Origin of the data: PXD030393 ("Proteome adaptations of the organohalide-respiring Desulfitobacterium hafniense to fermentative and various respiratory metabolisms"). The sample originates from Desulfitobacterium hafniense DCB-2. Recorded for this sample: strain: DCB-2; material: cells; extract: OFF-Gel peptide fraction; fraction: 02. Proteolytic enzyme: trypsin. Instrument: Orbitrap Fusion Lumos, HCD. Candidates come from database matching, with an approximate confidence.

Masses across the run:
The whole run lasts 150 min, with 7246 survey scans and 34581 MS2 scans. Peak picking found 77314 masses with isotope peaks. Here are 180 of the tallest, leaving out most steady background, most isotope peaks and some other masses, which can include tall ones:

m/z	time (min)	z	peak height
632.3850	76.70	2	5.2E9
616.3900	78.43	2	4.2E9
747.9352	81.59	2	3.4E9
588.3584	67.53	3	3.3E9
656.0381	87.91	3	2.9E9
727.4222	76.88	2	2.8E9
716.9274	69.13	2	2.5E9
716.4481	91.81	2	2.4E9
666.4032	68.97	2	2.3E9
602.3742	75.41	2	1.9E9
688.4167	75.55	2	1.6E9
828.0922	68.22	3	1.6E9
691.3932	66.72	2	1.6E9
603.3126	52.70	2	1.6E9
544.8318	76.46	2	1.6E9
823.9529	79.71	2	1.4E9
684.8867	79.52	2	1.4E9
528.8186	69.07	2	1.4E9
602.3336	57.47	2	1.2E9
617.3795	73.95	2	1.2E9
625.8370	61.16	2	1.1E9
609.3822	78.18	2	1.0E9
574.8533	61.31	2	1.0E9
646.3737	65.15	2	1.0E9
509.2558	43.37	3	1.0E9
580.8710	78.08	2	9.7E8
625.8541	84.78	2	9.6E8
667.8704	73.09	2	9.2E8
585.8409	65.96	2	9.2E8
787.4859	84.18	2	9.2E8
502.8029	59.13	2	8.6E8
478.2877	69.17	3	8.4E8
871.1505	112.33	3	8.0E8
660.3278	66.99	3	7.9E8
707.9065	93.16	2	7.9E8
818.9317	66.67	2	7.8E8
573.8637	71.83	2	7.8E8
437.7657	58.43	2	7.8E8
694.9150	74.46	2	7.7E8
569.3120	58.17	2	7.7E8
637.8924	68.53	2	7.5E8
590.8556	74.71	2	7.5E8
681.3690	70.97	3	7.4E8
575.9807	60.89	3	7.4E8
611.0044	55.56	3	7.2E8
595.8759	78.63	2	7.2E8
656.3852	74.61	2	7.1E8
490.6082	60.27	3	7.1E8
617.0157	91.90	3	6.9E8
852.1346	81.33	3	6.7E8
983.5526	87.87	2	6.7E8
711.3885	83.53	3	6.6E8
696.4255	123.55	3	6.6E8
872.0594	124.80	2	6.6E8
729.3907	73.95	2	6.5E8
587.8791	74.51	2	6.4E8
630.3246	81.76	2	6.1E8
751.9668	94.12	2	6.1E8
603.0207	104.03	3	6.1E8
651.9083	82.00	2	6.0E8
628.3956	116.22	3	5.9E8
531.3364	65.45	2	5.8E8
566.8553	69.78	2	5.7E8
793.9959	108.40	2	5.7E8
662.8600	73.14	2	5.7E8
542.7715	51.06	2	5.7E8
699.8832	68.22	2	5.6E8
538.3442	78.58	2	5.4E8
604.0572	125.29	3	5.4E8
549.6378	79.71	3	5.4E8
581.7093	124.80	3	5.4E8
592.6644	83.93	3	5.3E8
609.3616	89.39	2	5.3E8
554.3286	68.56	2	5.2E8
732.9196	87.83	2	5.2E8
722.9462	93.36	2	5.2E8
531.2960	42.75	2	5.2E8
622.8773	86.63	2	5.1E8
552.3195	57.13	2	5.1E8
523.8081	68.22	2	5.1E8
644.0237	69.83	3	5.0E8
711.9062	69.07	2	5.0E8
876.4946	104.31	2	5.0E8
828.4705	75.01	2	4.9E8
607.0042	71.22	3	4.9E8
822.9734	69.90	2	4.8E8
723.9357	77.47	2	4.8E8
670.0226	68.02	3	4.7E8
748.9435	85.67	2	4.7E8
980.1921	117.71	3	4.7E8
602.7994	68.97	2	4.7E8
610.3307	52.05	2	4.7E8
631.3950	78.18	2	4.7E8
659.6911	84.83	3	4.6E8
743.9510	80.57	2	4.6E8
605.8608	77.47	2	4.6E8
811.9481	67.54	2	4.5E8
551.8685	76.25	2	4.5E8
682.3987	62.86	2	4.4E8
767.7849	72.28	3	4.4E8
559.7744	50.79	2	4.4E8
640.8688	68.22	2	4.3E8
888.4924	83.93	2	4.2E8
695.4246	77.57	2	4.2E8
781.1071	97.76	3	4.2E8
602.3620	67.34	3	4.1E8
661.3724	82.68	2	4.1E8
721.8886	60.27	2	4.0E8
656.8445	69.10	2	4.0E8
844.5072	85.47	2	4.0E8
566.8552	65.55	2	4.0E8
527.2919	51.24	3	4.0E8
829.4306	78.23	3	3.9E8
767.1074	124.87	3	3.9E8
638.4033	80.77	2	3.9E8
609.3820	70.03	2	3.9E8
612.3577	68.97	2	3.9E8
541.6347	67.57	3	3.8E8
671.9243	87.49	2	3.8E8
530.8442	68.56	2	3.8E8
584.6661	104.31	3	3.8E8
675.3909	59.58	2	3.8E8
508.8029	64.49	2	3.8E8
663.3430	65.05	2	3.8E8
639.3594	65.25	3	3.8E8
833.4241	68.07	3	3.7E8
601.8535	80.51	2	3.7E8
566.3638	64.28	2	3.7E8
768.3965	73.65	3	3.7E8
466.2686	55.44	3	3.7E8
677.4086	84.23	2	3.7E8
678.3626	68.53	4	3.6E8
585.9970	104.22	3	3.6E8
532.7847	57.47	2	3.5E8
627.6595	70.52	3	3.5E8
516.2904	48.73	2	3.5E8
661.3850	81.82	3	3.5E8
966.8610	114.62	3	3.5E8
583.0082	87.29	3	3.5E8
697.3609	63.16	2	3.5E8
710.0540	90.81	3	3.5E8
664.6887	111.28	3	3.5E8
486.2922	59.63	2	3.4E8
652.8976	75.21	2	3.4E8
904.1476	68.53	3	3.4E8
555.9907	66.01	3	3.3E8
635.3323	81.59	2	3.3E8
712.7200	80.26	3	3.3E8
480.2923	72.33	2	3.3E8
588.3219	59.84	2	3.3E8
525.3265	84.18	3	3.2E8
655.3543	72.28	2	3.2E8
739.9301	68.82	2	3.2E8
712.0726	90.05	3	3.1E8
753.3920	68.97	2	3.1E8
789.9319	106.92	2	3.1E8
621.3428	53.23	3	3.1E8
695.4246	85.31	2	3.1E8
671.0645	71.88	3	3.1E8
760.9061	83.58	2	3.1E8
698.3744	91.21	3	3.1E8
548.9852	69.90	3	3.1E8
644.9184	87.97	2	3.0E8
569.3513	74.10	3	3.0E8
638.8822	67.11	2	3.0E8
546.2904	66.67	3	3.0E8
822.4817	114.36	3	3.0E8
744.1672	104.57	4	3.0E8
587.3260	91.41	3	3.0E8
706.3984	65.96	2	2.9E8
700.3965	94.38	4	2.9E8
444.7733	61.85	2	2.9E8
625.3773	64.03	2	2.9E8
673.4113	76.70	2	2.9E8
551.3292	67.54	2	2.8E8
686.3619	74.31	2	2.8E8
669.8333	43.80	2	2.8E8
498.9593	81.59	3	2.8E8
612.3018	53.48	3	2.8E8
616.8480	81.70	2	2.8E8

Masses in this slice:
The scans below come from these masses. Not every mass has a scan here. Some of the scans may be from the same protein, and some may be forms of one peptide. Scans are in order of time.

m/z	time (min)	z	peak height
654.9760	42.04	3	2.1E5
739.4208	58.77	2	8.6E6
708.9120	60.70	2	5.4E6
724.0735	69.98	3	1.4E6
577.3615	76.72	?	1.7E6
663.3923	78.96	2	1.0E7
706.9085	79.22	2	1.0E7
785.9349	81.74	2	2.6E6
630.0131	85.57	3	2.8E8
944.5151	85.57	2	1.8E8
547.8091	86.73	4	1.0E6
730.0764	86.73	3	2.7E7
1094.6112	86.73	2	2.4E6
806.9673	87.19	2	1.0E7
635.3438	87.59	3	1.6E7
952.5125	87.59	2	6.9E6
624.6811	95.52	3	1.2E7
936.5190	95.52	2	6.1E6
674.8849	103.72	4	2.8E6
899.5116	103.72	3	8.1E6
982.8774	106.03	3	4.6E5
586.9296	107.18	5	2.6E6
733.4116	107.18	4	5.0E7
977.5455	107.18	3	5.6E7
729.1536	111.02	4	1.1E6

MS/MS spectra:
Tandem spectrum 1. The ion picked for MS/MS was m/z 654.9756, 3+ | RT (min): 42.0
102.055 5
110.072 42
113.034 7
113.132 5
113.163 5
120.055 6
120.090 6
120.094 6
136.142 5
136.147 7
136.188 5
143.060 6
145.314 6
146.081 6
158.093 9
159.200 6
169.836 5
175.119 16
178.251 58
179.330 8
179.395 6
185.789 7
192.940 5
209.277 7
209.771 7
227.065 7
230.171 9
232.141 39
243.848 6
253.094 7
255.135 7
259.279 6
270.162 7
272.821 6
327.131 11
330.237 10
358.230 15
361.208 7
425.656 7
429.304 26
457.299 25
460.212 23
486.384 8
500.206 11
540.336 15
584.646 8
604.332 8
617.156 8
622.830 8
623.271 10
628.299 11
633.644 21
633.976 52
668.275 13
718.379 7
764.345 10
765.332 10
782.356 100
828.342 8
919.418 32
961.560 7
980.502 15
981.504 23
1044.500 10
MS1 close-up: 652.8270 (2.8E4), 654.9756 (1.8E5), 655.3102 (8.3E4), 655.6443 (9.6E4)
Assignments: 102.055: immonium E, 110.072: immonium H, 158.093: y(1)-NH3, 175.119: y(1), 230.171: whole tag, 232.141: y(2), 253.094: internal-DH, 327.131: internal-PND, 330.237: a(2), 358.230: b(2), 429.304: a(3), 457.299: b(3), 460.212: y(9)^2+, 540.336: b(4)-CH4SO, 604.332: b(4), 623.271: y(12)^2+, 633.644: prec-CH4SO^3+, 668.275: y(7)-NH3, 718.379: b(5), 764.345: y(8)-H2O, 765.332: y(8)-NH3, 782.356: y(8), 919.418: y(9), 980.502: b(8)-CH4SO, 1044.500: b(8)
Best match: [TMT6plex]-GAVM[Oxidation]NPNDHPH[Oxidation]GGGEGR (about even); or [TMT6plex]-GAVM[Oxidation]NPNDHP[Oxidation]HGGGEGR (less likely)
Localization is not certain.
Protein: Large ribosomal subunit protein uL2 (rplB, B8G1W9), if the peptide is right

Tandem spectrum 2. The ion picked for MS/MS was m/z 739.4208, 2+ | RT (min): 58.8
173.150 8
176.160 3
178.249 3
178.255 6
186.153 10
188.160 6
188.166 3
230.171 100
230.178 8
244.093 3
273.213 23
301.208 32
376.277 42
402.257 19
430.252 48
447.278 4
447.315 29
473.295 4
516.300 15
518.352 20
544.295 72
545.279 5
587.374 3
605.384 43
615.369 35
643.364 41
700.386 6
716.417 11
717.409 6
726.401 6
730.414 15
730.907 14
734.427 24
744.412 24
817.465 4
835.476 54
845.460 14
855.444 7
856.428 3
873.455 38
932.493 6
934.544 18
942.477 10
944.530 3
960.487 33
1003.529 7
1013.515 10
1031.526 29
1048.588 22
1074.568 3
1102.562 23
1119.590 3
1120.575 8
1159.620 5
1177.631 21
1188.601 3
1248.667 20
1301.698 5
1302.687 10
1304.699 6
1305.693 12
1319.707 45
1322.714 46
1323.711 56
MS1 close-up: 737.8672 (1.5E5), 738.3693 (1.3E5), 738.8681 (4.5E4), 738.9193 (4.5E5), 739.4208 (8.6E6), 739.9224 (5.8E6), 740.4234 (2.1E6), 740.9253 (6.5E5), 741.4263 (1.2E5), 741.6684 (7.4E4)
Assignments: 230.171: whole tag, 244.093: internal-EN, 273.213: a(1), 301.208: b(1), 376.277: y(1), 402.257: a(2), 430.252: b(2), 447.315: y(2), 516.300: a(3), 518.352: y(3), 544.295: b(3), 587.374: y(4)-H2O, 605.384: y(4), 615.369: a(4), 643.364: b(4), 716.417: y(5)-H2O, 726.401: b(5)-H2O, 730.414: prec-H2O^2+, 730.907: prec-NH3^2+, 734.427: y(5), 744.412: b(5), 817.465: y(6)-H2O, 835.476: y(6), 845.460: a(6), 855.444: b(6)-H2O, 856.428: b(6)-NH3, 873.455: b(6), 932.493: a(7), 934.544: y(7), 942.477: b(7)-H2O, 960.487: b(7), 1003.529: a(8), 1013.515: b(8)-H2O, 1031.526: b(8), 1048.588: y(8), 1074.568: a(9), 1102.562: b(9), 1159.620: y(9)-H2O, 1177.631: y(9)
Best match: [TMT6plex]-AENVTESAAK[TMT6plex] (almost certain)
Protein: Tail fiber protein (Dhaf_4815, B8FZ58)

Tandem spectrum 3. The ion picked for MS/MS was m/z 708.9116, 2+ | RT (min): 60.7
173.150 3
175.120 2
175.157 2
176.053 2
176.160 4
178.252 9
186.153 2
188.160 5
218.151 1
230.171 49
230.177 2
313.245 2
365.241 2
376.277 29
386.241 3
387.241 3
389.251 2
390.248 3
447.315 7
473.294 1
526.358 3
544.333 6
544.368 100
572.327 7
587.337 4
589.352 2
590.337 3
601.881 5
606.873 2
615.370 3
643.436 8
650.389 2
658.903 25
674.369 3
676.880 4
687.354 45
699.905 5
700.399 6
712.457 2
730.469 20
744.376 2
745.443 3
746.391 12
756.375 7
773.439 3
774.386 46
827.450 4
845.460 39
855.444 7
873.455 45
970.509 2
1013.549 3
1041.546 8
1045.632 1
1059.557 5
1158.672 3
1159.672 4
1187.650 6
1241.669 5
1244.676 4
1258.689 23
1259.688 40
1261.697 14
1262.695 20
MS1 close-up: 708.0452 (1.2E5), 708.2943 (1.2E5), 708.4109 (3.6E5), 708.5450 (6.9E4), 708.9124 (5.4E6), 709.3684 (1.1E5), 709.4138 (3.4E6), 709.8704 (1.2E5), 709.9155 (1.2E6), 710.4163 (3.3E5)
Assignments: 230.171: whole tag, 376.277: y(1), 447.315: y(2), 526.358: y(3)-H2O, 544.333: a(2), 544.368: y(3), 572.327: b(2), 643.436: y(4), 687.354: b(3), 699.905: prec-H2O^2+, 700.399: prec-NH3^2+, 712.457: y(5)-H2O, 730.469: y(5), 746.391: a(4), 756.375: b(4)-H2O, 774.386: b(4), 845.460: a(5), 855.444: b(5)-H2O, 873.455: b(5), 970.509: b(6), 1013.549: a(7), 1041.546: b(7)
Best match: [TMT6plex]-NK[Succinyl]DSVPAK[TMT6plex] (highly likely)
Protein: Large ribosomal subunit protein uL2 (rplB, B8G1W9)

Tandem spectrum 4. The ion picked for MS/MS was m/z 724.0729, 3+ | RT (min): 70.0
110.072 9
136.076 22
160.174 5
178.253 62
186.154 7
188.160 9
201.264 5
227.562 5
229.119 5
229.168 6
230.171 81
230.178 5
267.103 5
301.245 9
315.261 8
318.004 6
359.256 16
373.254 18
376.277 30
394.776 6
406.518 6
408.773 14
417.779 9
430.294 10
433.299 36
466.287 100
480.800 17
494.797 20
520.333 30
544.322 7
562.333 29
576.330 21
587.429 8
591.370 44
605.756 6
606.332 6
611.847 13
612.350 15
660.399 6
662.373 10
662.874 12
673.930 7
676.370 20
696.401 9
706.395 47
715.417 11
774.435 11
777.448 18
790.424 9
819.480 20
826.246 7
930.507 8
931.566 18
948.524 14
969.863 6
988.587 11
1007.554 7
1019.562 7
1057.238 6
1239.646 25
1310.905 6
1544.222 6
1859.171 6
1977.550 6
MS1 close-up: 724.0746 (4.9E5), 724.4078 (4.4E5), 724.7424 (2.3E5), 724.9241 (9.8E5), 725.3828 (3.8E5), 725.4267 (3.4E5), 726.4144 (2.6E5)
Assignments: 136.076: immonium Y, 229.119: internal-LD, 230.171: whole tag, 373.254: b(3)^2+, 376.277: y(1), 408.773: b(4)^2+, 433.299: y(2), 466.287: b(5)^2+, 494.797: b(6)^2+, 520.333: y(3), 576.330: b(7)^2+, 587.429: b(1), 591.370: y(4), 611.847: b(8)^2+, 612.350: b(8)^2+ iso1, 676.370: b(9)^2+, 706.395: y(5), 790.424: b(11)^2+, 819.480: y(6), 930.507: y(7)-H2O, 931.566: b(5), 948.524: y(7), 988.587: b(6), 1019.562: y(8), 1239.646: y(10)
Best match: [TMT6plex]-K[TMT6plex]GTAN[Deamidated]GYAELDASGK[TMT6plex] (almost certain)
Protein: Tail fiber protein (Dhaf_4815, B8FZ58)

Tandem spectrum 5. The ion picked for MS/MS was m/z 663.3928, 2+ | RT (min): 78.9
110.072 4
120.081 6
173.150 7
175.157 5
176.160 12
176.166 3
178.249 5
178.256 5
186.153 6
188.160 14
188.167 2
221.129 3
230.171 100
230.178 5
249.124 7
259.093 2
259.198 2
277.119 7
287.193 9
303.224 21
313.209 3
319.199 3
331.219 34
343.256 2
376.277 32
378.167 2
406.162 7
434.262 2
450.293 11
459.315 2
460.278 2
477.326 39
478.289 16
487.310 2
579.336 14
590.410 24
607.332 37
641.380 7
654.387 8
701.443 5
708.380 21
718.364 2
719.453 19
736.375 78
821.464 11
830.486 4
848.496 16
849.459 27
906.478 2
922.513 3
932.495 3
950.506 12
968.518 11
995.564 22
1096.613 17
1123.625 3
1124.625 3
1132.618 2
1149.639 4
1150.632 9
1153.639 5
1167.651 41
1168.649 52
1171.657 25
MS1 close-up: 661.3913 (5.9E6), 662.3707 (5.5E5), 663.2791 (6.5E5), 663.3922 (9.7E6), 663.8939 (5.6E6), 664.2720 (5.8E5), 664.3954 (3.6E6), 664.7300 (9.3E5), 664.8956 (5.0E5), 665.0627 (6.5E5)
Assignments: 120.081: immonium F, 230.171: whole tag, 249.124: internal-FE-CO, 259.093: internal-EE, 277.119: internal-FE, 303.224: a(1), 331.219: b(1), 376.277: y(1), 406.162: internal-FEE, 450.293: a(2), 459.315: y(2)-H2O, 460.278: b(2)-H2O, 477.326: y(2), 478.289: b(2), 579.336: a(3), 590.410: y(3), 607.332: b(3), 654.387: prec-H2O^2+, 701.443: y(4)-H2O, 708.380: a(4), 718.364: b(4)-H2O, 719.453: y(4), 736.375: b(4), 821.464: a(5), 830.486: y(5)-H2O, 848.496: y(5), 849.459: b(5), 922.513: a(6), 932.495: b(6)-H2O, 950.506: b(6), 995.564: y(6)
Best match: [TMT6plex]-TFEEITK[TMT6plex] (almost certain)
Protein: Large ribosomal subunit protein uL2 (rplB, B8G1W9)

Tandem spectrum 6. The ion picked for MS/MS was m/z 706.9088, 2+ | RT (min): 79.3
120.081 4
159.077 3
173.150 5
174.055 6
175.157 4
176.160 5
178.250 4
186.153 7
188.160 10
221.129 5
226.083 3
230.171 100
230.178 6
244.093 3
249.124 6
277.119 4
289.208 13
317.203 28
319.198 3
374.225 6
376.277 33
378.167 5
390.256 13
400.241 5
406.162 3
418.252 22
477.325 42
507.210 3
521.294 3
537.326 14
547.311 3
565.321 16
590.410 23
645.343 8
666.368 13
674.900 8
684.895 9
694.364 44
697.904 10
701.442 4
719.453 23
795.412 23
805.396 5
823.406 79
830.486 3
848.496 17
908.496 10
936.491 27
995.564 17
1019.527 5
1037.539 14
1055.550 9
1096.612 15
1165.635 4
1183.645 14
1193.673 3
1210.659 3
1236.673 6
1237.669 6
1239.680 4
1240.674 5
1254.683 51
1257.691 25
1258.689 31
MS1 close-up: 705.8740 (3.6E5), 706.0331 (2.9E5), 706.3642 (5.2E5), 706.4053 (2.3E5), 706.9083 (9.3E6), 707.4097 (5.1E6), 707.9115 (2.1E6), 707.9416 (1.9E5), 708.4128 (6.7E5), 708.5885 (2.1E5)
Relative to scan 5, this peptide measures about 87.03 Da heavier. The peaks in common include that scan's y(1), y(2), y(3), y(4), y(5) and y(6). Moved by the same mass: scan 5's b(1) to 418.252 (b(2) here), b(2) to 565.321 (b(3) here), b(3) to 694.364 (b(4) here), b(4) to 823.406 (b(5) here), b(5) to 936.491 (b(6) here).
Assignments: 120.081: immonium F, 221.129: internal-TF-CO, 230.171: whole tag, 249.124: internal-TF, 277.119: internal-FE, 289.208: a(1), 317.203: b(1), 376.277: y(1), 378.167: internal-TFE, 390.256: a(2), 400.241: b(2)-H2O, 406.162: internal-FEE, 418.252: b(2), 477.325: y(2), 507.210: internal-TFEE, 537.326: a(3), 547.311: b(3)-H2O, 565.321: b(3), 590.410: y(3), 666.368: a(4), 694.364: b(4), 697.904: prec-H2O^2+, 701.442: y(4)-H2O, 719.453: y(4), 795.412: a(5), 805.396: b(5)-H2O, 823.406: b(5), 830.486: y(5)-H2O, 848.496: y(5), 908.496: a(6), 936.491: b(6), 995.564: y(6), 1019.527: b(7)-H2O, 1037.539: b(7), 1096.612: y(7)
Best match: [TMT6plex]-STFEEITK[TMT6plex] (almost certain)
Protein: Large ribosomal subunit protein uL2 (rplB, B8G1W9)

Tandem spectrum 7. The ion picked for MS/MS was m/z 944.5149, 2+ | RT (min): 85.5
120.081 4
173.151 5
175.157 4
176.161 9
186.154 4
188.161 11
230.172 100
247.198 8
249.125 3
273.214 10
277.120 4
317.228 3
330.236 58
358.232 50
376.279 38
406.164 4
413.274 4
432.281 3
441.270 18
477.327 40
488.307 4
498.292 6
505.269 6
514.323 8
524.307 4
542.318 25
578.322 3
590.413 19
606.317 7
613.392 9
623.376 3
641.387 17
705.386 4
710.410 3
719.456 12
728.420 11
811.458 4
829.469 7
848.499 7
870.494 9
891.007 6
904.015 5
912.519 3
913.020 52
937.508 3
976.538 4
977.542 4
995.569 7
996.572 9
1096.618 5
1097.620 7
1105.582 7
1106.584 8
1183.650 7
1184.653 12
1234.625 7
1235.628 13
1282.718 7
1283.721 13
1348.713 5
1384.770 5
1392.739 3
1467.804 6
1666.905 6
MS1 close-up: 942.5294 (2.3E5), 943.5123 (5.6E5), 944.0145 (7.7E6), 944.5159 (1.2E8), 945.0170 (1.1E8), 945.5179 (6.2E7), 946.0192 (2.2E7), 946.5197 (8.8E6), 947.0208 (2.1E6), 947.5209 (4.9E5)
Compared with scan 6, this peptide measures about 475.21 Da heavier. Recurring here: that scan's y(1), y(2), y(3), y(4), y(5), y(6) and y(7).
Assignments: 120.081: immonium F, 230.172: whole tag, 330.236: a(1), 358.232: b(1), 376.279: y(1), 406.164: internal-FEE, 441.270: b(2)-CH4SO, 477.327: y(2), 498.292: y(6)^2+, 505.269: b(2), 542.318: b(3)-CH4SO, 578.322: a(3), 590.413: y(3), 606.317: b(3), 641.387: b(4)-CH4SO, 705.386: b(4), 719.456: y(4), 728.420: b(5)-CH4SO, 829.469: b(6)-CH4SO, 848.499: y(5), 912.519: prec-CH4SO^2+, 976.538: b(7)-CH4SO, 977.542: b(7)-CH4SO iso1, 995.569: y(6), 996.572: y(6) iso1, 1096.618: y(7), 1105.582: b(8)-CH4SO, 1106.584: b(8)-CH4SO iso1, 1183.650: y(8), 1234.625: b(9)-CH4SO, 1282.718: y(9)
Best match: [TMT6plex]-QM[Oxidation]TVSTFEEITK[TMT6plex] (almost certain)
Protein: Large ribosomal subunit protein uL2 (rplB, B8G1W9)

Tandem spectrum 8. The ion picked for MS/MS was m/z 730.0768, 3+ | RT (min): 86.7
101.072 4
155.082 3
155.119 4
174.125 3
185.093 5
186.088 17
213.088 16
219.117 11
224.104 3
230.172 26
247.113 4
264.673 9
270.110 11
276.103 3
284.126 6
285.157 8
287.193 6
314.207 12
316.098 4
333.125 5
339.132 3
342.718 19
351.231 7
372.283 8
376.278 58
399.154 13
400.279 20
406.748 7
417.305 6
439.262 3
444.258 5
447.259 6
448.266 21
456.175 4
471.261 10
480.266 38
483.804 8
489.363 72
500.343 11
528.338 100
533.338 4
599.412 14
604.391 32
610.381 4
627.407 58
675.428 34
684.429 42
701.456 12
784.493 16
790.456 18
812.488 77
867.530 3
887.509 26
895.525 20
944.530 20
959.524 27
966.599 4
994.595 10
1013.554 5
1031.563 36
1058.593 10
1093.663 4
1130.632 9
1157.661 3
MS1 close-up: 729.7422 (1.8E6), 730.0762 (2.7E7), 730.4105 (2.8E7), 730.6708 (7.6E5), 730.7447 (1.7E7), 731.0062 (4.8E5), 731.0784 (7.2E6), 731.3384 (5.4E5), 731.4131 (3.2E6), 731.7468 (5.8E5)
Assignments: 101.072: immonium Q, 155.082: internal-GP, 185.093: internal-PD-CO, 186.088: internal-GQ, 213.088: internal-PD, 219.117: internal-M[Oxidation]V-CO, 230.172: whole tag, 247.113: internal-M[Oxidation]V, 270.110: internal-GPD, 276.103: internal-QM[Oxidation], 284.126: internal-PDA, 285.157: internal-QVG, 287.193: b(1), 333.125: internal-GQM[Oxidation], 372.283: a(2), 376.278: y(1), 399.154: internal-PDAD, 400.279: b(2), 444.258: y(6)^2+, 489.363: y(2), 500.343: a(3), 528.338: b(3), 599.412: a(4), 604.391: y(3), 610.381: b(4)-NH3, 627.407: b(4), 675.428: y(4), 684.429: b(5), 784.493: a(6), 790.456: y(5), 812.488: b(6), 887.509: y(6), 895.525: b(7)-CH4SO, 944.530: y(7), 959.524: b(7), 994.595: b(8)-CH4SO, 1013.554: y(8)-H2O, 1031.563: y(8), 1058.593: b(8), 1093.663: b(9)-CH4SO, 1130.632: y(9), 1157.661: b(9)
Best match: [TMT6plex]-GLQVGQM[Oxidation]VVSGPDADIK[TMT6plex] (almost certain)
Protein: Large ribosomal subunit protein uL2 (rplB, B8G1W9)

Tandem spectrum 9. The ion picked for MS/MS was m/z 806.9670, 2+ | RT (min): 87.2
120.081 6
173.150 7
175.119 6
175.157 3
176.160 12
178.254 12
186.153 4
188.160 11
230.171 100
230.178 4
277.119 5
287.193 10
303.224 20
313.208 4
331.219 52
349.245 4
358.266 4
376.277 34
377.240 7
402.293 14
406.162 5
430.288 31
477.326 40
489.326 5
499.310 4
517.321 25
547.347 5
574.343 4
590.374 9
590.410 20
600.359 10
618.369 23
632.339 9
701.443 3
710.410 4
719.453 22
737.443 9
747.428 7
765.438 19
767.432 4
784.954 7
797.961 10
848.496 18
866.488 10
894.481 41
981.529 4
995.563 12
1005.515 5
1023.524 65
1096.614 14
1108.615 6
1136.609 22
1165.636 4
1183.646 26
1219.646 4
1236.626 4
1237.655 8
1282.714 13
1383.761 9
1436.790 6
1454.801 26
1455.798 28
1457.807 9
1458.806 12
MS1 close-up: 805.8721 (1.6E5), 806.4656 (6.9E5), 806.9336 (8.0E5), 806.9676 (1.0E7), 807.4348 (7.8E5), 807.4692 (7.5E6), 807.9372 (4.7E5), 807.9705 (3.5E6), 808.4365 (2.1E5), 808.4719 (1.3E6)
Compared with scan 6, this peptide measures about 200.12 Da heavier. The peaks in common include that scan's y(1), y(2), y(3), y(4), y(5), y(6) and y(7). Shifted by that mass: scan 6's b(1) to 517.321 (b(3) here), b(2) to 618.369 (b(4) here), b(3) to 765.438 (b(5) here), b(4) to 894.481 (b(6) here), b(5) to 1023.524 (b(7) here).
Assignments: 120.081: immonium F, 230.171: whole tag, 277.119: internal-FE, 303.224: a(1), 331.219: b(1), 358.266: y(1)-H2O, 376.277: y(1), 402.293: a(2), 406.162: internal-FEE, 430.288: b(2), 477.326: y(2), 489.326: a(3), 499.310: b(3)-H2O, 517.321: b(3), 590.374: a(4), 590.410: y(3), 600.359: b(4)-H2O, 618.369: b(4), 701.443: y(4)-H2O, 719.453: y(4), 737.443: a(5), 747.428: b(5)-H2O, 765.438: b(5), 797.961: prec-H2O^2+, 848.496: y(5), 866.488: a(6), 894.481: b(6), 995.563: y(6), 1005.515: b(7)-H2O, 1023.524: b(7), 1096.614: y(7), 1108.615: a(8), 1136.609: b(8), 1165.636: y(8)-H2O, 1183.646: y(8), 1219.646: b(9)-H2O, 1237.655: b(9), 1282.714: y(9)
Best match: [TMT6plex]-TVSTFEEITK[TMT6plex] (almost certain)
Protein: Large ribosomal subunit protein uL2 (rplB, B8G1W9)

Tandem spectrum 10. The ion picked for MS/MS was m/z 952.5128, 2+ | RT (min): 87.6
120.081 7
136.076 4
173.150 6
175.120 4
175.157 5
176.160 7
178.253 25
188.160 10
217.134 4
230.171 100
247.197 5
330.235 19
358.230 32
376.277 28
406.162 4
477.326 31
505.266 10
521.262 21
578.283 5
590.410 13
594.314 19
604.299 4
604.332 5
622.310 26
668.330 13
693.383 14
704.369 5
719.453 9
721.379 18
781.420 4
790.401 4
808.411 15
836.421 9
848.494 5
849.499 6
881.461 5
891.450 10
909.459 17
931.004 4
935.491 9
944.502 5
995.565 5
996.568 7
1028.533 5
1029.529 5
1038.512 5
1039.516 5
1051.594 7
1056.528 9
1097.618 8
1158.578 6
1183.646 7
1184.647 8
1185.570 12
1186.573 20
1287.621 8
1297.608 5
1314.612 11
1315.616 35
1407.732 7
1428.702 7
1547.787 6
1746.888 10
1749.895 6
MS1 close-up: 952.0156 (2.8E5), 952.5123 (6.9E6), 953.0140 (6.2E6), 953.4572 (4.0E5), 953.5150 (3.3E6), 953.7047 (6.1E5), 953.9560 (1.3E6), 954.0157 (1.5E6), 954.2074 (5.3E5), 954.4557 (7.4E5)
Relative to scan 7, the neutral mass is about 16.00 Da heavier. Recurring here: scan 7's b(1), y(1), y(2), y(3), y(4), y(5), y(6) and y(8). Shifted by that mass: that scan's b(2) to 521.262, b(3) to 622.310, b(4) to 721.379.
Assignments: 120.081: immonium F, 230.171: whole tag, 330.235: a(1), 358.230: b(1), 376.277: y(1), 406.162: internal-FEE, 477.326: y(2), 521.262: b(2), 590.410: y(3), 594.314: a(3), 604.299: b(3)-H2O, 622.310: b(3), 693.383: a(4), 719.453: y(4), 721.379: b(4), 790.401: b(5)-H2O, 808.411: b(5), 848.494: y(5), 881.461: a(6), 891.450: b(6)-H2O, 909.459: b(6), 995.565: y(6), 996.568: y(6) iso1, 1028.533: a(7), 1029.529: a(7) iso1, 1038.512: b(7)-H2O, 1039.516: b(7)-H2O iso1, 1056.528: b(7), 1183.646: y(8), 1184.647: y(8) iso1, 1185.570: b(8), 1314.612: b(9)
Best match: [TMT6plex]-QM[Dioxidation]TVSTFEEITK[TMT6plex] (highly likely)
Protein: Large ribosomal subunit protein uL2 (rplB, B8G1W9)

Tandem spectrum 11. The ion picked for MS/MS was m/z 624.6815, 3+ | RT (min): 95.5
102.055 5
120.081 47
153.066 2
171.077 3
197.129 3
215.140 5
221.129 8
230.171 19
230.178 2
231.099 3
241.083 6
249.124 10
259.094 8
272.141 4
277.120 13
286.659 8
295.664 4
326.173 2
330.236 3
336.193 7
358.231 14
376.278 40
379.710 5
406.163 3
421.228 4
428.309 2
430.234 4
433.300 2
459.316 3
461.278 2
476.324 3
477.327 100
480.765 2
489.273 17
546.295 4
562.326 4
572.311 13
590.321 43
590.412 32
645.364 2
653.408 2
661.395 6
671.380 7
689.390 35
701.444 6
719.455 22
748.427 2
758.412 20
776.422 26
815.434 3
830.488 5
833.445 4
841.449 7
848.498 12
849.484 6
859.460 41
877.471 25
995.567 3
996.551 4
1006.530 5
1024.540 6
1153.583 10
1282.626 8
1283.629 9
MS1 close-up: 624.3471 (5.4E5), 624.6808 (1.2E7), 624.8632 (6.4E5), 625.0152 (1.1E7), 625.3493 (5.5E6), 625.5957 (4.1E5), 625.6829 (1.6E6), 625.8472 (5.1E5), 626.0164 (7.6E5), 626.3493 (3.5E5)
Compared with scan 7, the neutral mass is about 15.99 Da lighter. Recurring here: scan 7's b(1), y(1), y(2), y(3), y(4), y(5) and y(6). Shifted by that mass: scan 7's b(2) to 489.273, b(3) to 590.321, b(4) to 689.390.
Assignments: 102.055: immonium E, 120.081: immonium F, 197.129: internal-IT-H2O, 215.140: internal-IT, 221.129: internal-TF-CO, 230.171: whole tag, 231.099: internal-EE-CO, 241.083: internal-EE-H2O, 249.124: internal-TF, 259.094: internal-EE, 277.120: internal-FE, 330.236: a(1), 358.231: b(1), 376.278: y(1), 406.163: internal-FEE, 459.316: y(2)-H2O, 461.278: a(2), 477.327: y(2), 489.273: b(2), 562.326: a(3), 572.311: b(3)-H2O, 590.321: b(3), 590.412: y(3), 661.395: a(4), 671.380: b(4)-H2O, 689.390: b(4), 701.444: y(4)-H2O, 719.455: y(4), 748.427: a(5), 758.412: b(5)-H2O, 776.422: b(5), 830.488: y(5)-H2O, 848.498: y(5), 859.460: b(6)-H2O, 877.471: b(6), 995.567: y(6), 996.551: a(7), 1006.530: b(7)-H2O, 1024.540: b(7), 1153.583: b(8), 1282.626: b(9), 1283.629: b(9) iso1
Best match: [TMT6plex]-QMTVSTFEEITK[TMT6plex] (almost certain)
Protein: Large ribosomal subunit protein uL2 (rplB, B8G1W9)

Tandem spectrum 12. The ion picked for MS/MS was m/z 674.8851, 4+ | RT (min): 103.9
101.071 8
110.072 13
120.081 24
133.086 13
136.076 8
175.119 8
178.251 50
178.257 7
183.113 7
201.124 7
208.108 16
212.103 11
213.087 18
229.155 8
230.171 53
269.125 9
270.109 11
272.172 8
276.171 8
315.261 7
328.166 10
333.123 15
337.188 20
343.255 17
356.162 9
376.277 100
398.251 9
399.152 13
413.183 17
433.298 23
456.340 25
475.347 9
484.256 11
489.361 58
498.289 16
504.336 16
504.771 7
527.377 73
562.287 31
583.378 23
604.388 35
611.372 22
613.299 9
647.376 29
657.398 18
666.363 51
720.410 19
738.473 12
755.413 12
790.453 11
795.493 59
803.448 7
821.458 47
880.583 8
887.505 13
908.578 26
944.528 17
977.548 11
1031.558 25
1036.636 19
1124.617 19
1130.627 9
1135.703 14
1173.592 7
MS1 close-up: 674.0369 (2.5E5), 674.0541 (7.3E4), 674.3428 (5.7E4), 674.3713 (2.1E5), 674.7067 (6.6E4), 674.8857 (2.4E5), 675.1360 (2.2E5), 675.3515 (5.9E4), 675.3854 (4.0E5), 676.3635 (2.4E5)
Compared with scan 8, this peptide measures about 508.30 Da heavier. Recurring here: that scan's y(1), y(2), y(3), y(5), y(6), y(7), y(8) and y(9). Shifted by that mass: that scan's b(1) to 795.493 (b(6) here), b(2) to 908.578 (b(7) here), b(3) to 1036.636 (b(8) here), b(4) to 1135.703 (b(9) here).
Assignments: 101.071: immonium Q, 212.103: internal-PN, 213.087: internal-PD, 230.171: whole tag, 269.125: internal-PNG, 270.109: internal-GPD, 315.261: a(1), 333.123: internal-GQM[Oxidation], 343.255: b(1), 376.277: y(1), 399.152: internal-PDAD, 456.340: b(2), 489.361: y(2), 527.377: b(3), 604.388: y(3), 738.473: b(5), 790.453: y(5), 795.493: b(6), 880.583: a(7), 887.505: y(6), 908.578: b(7), 944.528: y(7), 1031.558: y(8), 1036.636: b(8), 1130.627: y(9), 1135.703: b(9)
Best match: [TMT6plex]-ILAPNGLQVGQM[Oxidation]VVSGPDADIK[TMT6plex] (almost certain)
Protein: Large ribosomal subunit protein uL2 (rplB, B8G1W9)

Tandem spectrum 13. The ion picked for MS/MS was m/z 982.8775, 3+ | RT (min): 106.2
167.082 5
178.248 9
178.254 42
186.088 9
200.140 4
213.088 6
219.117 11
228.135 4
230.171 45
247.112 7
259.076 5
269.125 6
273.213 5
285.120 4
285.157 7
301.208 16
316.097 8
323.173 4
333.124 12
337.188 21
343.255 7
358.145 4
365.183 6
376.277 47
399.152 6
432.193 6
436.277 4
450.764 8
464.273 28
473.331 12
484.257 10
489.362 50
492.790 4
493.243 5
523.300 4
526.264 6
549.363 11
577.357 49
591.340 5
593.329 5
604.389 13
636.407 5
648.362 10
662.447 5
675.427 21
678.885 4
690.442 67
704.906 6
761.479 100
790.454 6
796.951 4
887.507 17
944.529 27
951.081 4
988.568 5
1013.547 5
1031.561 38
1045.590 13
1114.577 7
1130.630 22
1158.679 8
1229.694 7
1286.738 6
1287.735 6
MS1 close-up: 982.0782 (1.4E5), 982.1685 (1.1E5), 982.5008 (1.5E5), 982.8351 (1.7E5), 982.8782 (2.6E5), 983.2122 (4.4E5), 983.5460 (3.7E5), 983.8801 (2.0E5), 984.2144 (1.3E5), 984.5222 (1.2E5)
Compared with scan 12, this peptide measures about 250.10 Da heavier. Shared peaks include scan 12's y(1), y(2), y(3), y(5), y(6), y(7), y(8) and y(9). Moved by the same mass: scan 12's b(5) to 988.568 (b(7) here), b(6) to 1045.590 (b(8) here), b(7) to 1158.679 (b(9) here), b(8) to 1286.738 (b(10) here).
Assignments: 186.088: internal-GQ, 200.140: internal-QV-CO, 213.088: internal-PD, 219.117: internal-M[Oxidation]V-CO, 228.135: internal-QV, 230.171: whole tag, 247.112: internal-M[Oxidation]V, 273.213: a(1), 285.120: internal-P[Oxidation]NG, 285.157: internal-NGL, 301.208: b(1), 333.124: internal-GQM[Oxidation], 376.277: y(1), 399.152: internal-PDAD, 432.193: internal-VGQM[Oxidation], 436.277: a(2), 464.273: b(2), 489.362: y(2), 526.264: internal-P[Oxidation]NGLQ, 549.363: a(3), 577.357: b(3), 604.389: y(3), 662.447: a(4), 675.427: y(4), 690.442: b(4), 761.479: b(5), 790.454: y(5), 887.507: y(6), 944.529: y(7), 988.568: b(7), 1013.547: y(8)-H2O, 1031.561: y(8), 1045.590: b(8), 1130.630: y(9), 1158.679: b(9), 1229.694: y(10), 1286.738: b(10), 1287.735: b(10) iso1
Best match: [TMT6plex]-AYILAP[Oxidation]NGLQVGQM[Oxidation]VVSGPDADIK[TMT6plex] (more likely than not)
Protein: Large ribosomal subunit protein uL2 (rplB, B8G1W9), if the peptide is right

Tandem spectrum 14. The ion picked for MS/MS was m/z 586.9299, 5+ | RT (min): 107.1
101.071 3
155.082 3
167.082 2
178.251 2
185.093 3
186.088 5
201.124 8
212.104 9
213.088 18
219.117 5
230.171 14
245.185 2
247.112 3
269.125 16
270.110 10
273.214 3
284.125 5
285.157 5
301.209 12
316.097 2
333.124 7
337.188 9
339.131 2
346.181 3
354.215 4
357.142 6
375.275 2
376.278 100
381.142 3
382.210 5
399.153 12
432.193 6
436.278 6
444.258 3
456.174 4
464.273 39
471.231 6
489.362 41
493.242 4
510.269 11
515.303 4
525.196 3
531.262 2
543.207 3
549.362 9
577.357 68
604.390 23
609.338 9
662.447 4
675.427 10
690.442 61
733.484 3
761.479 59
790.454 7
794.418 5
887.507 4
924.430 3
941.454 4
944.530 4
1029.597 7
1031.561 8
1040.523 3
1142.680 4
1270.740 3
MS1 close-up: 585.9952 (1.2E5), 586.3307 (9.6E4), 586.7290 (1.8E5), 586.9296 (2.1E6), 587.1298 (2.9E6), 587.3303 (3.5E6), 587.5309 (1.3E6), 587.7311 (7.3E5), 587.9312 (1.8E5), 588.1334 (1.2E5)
Against scan 12, this peptide measures about 234.10 Da heavier. The peaks in common include that scan's y(1), y(2), y(3), y(5), y(6), y(7) and y(8). Shifted by that mass: that scan's b(1) to 577.357 (b(3) here), b(2) to 690.442 (b(4) here), b(3) to 761.479 (b(5) here), b(6) to 1029.597 (b(8) here), b(7) to 1142.680 (b(9) here).
Assignments: 101.071: immonium Q, 155.082: internal-GP, 185.093: internal-PD-CO, 186.088: internal-GQ, 212.104: internal-PN, 213.088: internal-PD, 219.117: internal-M[Oxidation]V-CO, 230.171: whole tag, 245.185: y(2)^2+, 247.112: internal-M[Oxidation]V, 269.125: internal-PNG, 270.110: internal-GPD, 273.214: a(1), 284.125: internal-PDA, 285.157: internal-NGL, 301.209: b(1), 333.124: internal-GQM[Oxidation], 346.181: internal-M[Oxidation]VV, 357.142: internal-SGPD, 376.278: y(1), 382.210: internal-PNGL, 399.153: internal-PDAD, 432.193: internal-VGQM[Oxidation], 436.278: a(2), 444.258: y(6)^2+, 464.273: b(2), 489.362: y(2), 510.269: internal-PNGLQ, 549.362: a(3), 577.357: b(3), 604.390: y(3), 609.338: internal-PNGLQV, 662.447: a(4), 675.427: y(4), 690.442: b(4), 733.484: a(5), 761.479: b(5), 790.454: y(5), 887.507: y(6), 944.530: y(7), 1029.597: b(8), 1031.561: y(8), 1142.680: b(9), 1270.740: b(10)
Best match: [TMT6plex]-AYILAPNGLQVGQM[Oxidation]VVSGPDADIK[TMT6plex] (almost certain)
Protein: Large ribosomal subunit protein uL2 (rplB, B8G1W9)

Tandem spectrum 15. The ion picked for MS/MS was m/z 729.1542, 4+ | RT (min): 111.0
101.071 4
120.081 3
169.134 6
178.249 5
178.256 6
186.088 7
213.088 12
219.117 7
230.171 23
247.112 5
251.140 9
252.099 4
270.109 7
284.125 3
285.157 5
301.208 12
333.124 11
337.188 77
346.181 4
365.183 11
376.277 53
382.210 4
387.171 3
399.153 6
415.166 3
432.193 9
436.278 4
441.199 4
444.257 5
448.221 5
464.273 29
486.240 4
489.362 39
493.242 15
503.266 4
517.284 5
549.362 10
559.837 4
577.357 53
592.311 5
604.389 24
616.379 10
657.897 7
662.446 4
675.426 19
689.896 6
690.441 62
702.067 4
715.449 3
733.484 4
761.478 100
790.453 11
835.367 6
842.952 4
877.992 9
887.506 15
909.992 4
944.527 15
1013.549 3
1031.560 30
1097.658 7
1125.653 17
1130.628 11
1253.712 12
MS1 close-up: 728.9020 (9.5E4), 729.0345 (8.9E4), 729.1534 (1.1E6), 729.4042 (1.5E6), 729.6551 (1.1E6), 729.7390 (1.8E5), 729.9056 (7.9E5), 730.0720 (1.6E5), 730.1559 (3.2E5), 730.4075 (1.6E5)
Against scan 14, the neutral mass is about 17.03 Da lighter. Recurring here: scan 14's y(2), y(3), y(4), y(5), y(6), y(6)^2+, y(7) and y(8). Moved by the same mass: that scan's b(9) to 1125.653, b(10) to 1253.712.
Assignments: 101.071: immonium Q, 186.088: internal-GQ, 213.088: internal-PD, 219.117: internal-M[Oxidation]V-CO, 230.171: whole tag, 247.112: internal-M[Oxidation]V, 252.099: internal-PN[Ammonia-loss]G, 270.109: internal-GPD, 284.125: internal-PDA, 285.157: internal-QVG, 301.208: b(1), 333.124: internal-GQM[Oxidation], 346.181: internal-M[Oxidation]VV, 365.183: internal-PN[Ammonia-loss]GL, 376.277: y(1), 399.153: internal-PDAD, 432.193: internal-VGQM[Oxidation], 436.278: a(2), 444.257: y(6)^2+, 464.273: b(2), 489.362: y(2), 493.242: internal-PN[Ammonia-loss]GLQ, 549.362: a(3), 577.357: b(3), 592.311: internal-PN[Ammonia-loss]GLQV, 604.389: y(3), 662.446: a(4), 675.426: y(4), 690.441: b(4), 733.484: a(5), 761.478: b(5), 790.453: y(5), 887.506: y(6), 944.527: y(7), 1013.549: y(8)-H2O, 1031.560: y(8), 1097.658: a(9), 1125.653: b(9), 1130.628: y(9), 1253.712: b(10)
Best match: [TMT6plex]-AYILAPN[Ammonia-loss]GLQVGQM[Oxidation]VVSGPDADIK[TMT6plex] (more likely than not)
Protein: Large ribosomal subunit protein uL2 (rplB, B8G1W9), if the peptide is right

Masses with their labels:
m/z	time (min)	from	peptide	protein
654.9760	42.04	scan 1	[TMT6plex]-GAVM[Oxidation]NPNDHPH[Oxidation]GGGEGR (uncertain)	rplB, if the peptide is right
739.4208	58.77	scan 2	[TMT6plex]-AENVTESAAK[TMT6plex]	Tail fiber protein (B8FZ58)
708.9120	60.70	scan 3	[TMT6plex]-NK[Succinyl]DSVPAK[TMT6plex]	rplB
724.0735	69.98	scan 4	[TMT6plex]-K[TMT6plex]GTAN[Deamidated]GYAELDASGK[TMT6plex]	Tail fiber protein (B8FZ58)
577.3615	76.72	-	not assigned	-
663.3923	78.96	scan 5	[TMT6plex]-TFEEITK[TMT6plex]	rplB
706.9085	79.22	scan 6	[TMT6plex]-STFEEITK[TMT6plex]	rplB
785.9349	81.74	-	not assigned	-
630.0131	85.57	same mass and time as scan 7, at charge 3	[TMT6plex]-QM[Oxidation]TVSTFEEITK[TMT6plex]	rplB
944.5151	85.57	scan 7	[TMT6plex]-QM[Oxidation]TVSTFEEITK[TMT6plex]	rplB
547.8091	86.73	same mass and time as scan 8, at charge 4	[TMT6plex]-GLQVGQM[Oxidation]VVSGPDADIK[TMT6plex]	rplB
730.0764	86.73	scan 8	[TMT6plex]-GLQVGQM[Oxidation]VVSGPDADIK[TMT6plex]	rplB
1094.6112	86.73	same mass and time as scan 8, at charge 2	[TMT6plex]-GLQVGQM[Oxidation]VVSGPDADIK[TMT6plex]	rplB
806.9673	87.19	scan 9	[TMT6plex]-TVSTFEEITK[TMT6plex]	rplB
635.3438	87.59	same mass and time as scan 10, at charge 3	[TMT6plex]-QM[Dioxidation]TVSTFEEITK[TMT6plex]	rplB
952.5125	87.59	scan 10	[TMT6plex]-QM[Dioxidation]TVSTFEEITK[TMT6plex]	rplB
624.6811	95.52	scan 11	[TMT6plex]-QMTVSTFEEITK[TMT6plex]	rplB
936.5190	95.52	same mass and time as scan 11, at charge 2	[TMT6plex]-QMTVSTFEEITK[TMT6plex]	rplB
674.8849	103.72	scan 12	[TMT6plex]-ILAPNGLQVGQM[Oxidation]VVSGPDADIK[TMT6plex]	rplB
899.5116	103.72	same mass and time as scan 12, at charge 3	[TMT6plex]-ILAPNGLQVGQM[Oxidation]VVSGPDADIK[TMT6plex]	rplB
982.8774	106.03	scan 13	[TMT6plex]-AYILAP[Oxidation]NGLQVGQM[Oxidation]VVSGPDADIK[TMT6plex] (uncertain)	rplB, if the peptide is right
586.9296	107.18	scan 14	[TMT6plex]-AYILAPNGLQVGQM[Oxidation]VVSGPDADIK[TMT6plex]	rplB
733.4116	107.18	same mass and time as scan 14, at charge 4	[TMT6plex]-AYILAPNGLQVGQM[Oxidation]VVSGPDADIK[TMT6plex]	rplB
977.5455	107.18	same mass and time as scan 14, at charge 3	[TMT6plex]-AYILAPNGLQVGQM[Oxidation]VVSGPDADIK[TMT6plex]	rplB
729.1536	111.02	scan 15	[TMT6plex]-AYILAPN[Ammonia-loss]GLQVGQM[Oxidation]VVSGPDADIK[TMT6plex] (uncertain)	rplB, if the peptide is right

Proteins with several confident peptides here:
- Scans 2 and 4: 2 peptides of Tail fiber protein (Dhaf_4815, B8FZ58). These scans cover residues 25-34 and 62-76 of its 252 residues.
- Scans 3, 5, 6, 7, 8, 9, 10, 11, 12 and 14: 8 peptides of Large ribosomal subunit protein uL2 (rplB, B8G1W9). These scans cover residues 15-26, 70-77 and 102-125 of its 276 residues. Scans 1, 13 and 15 may belong here too.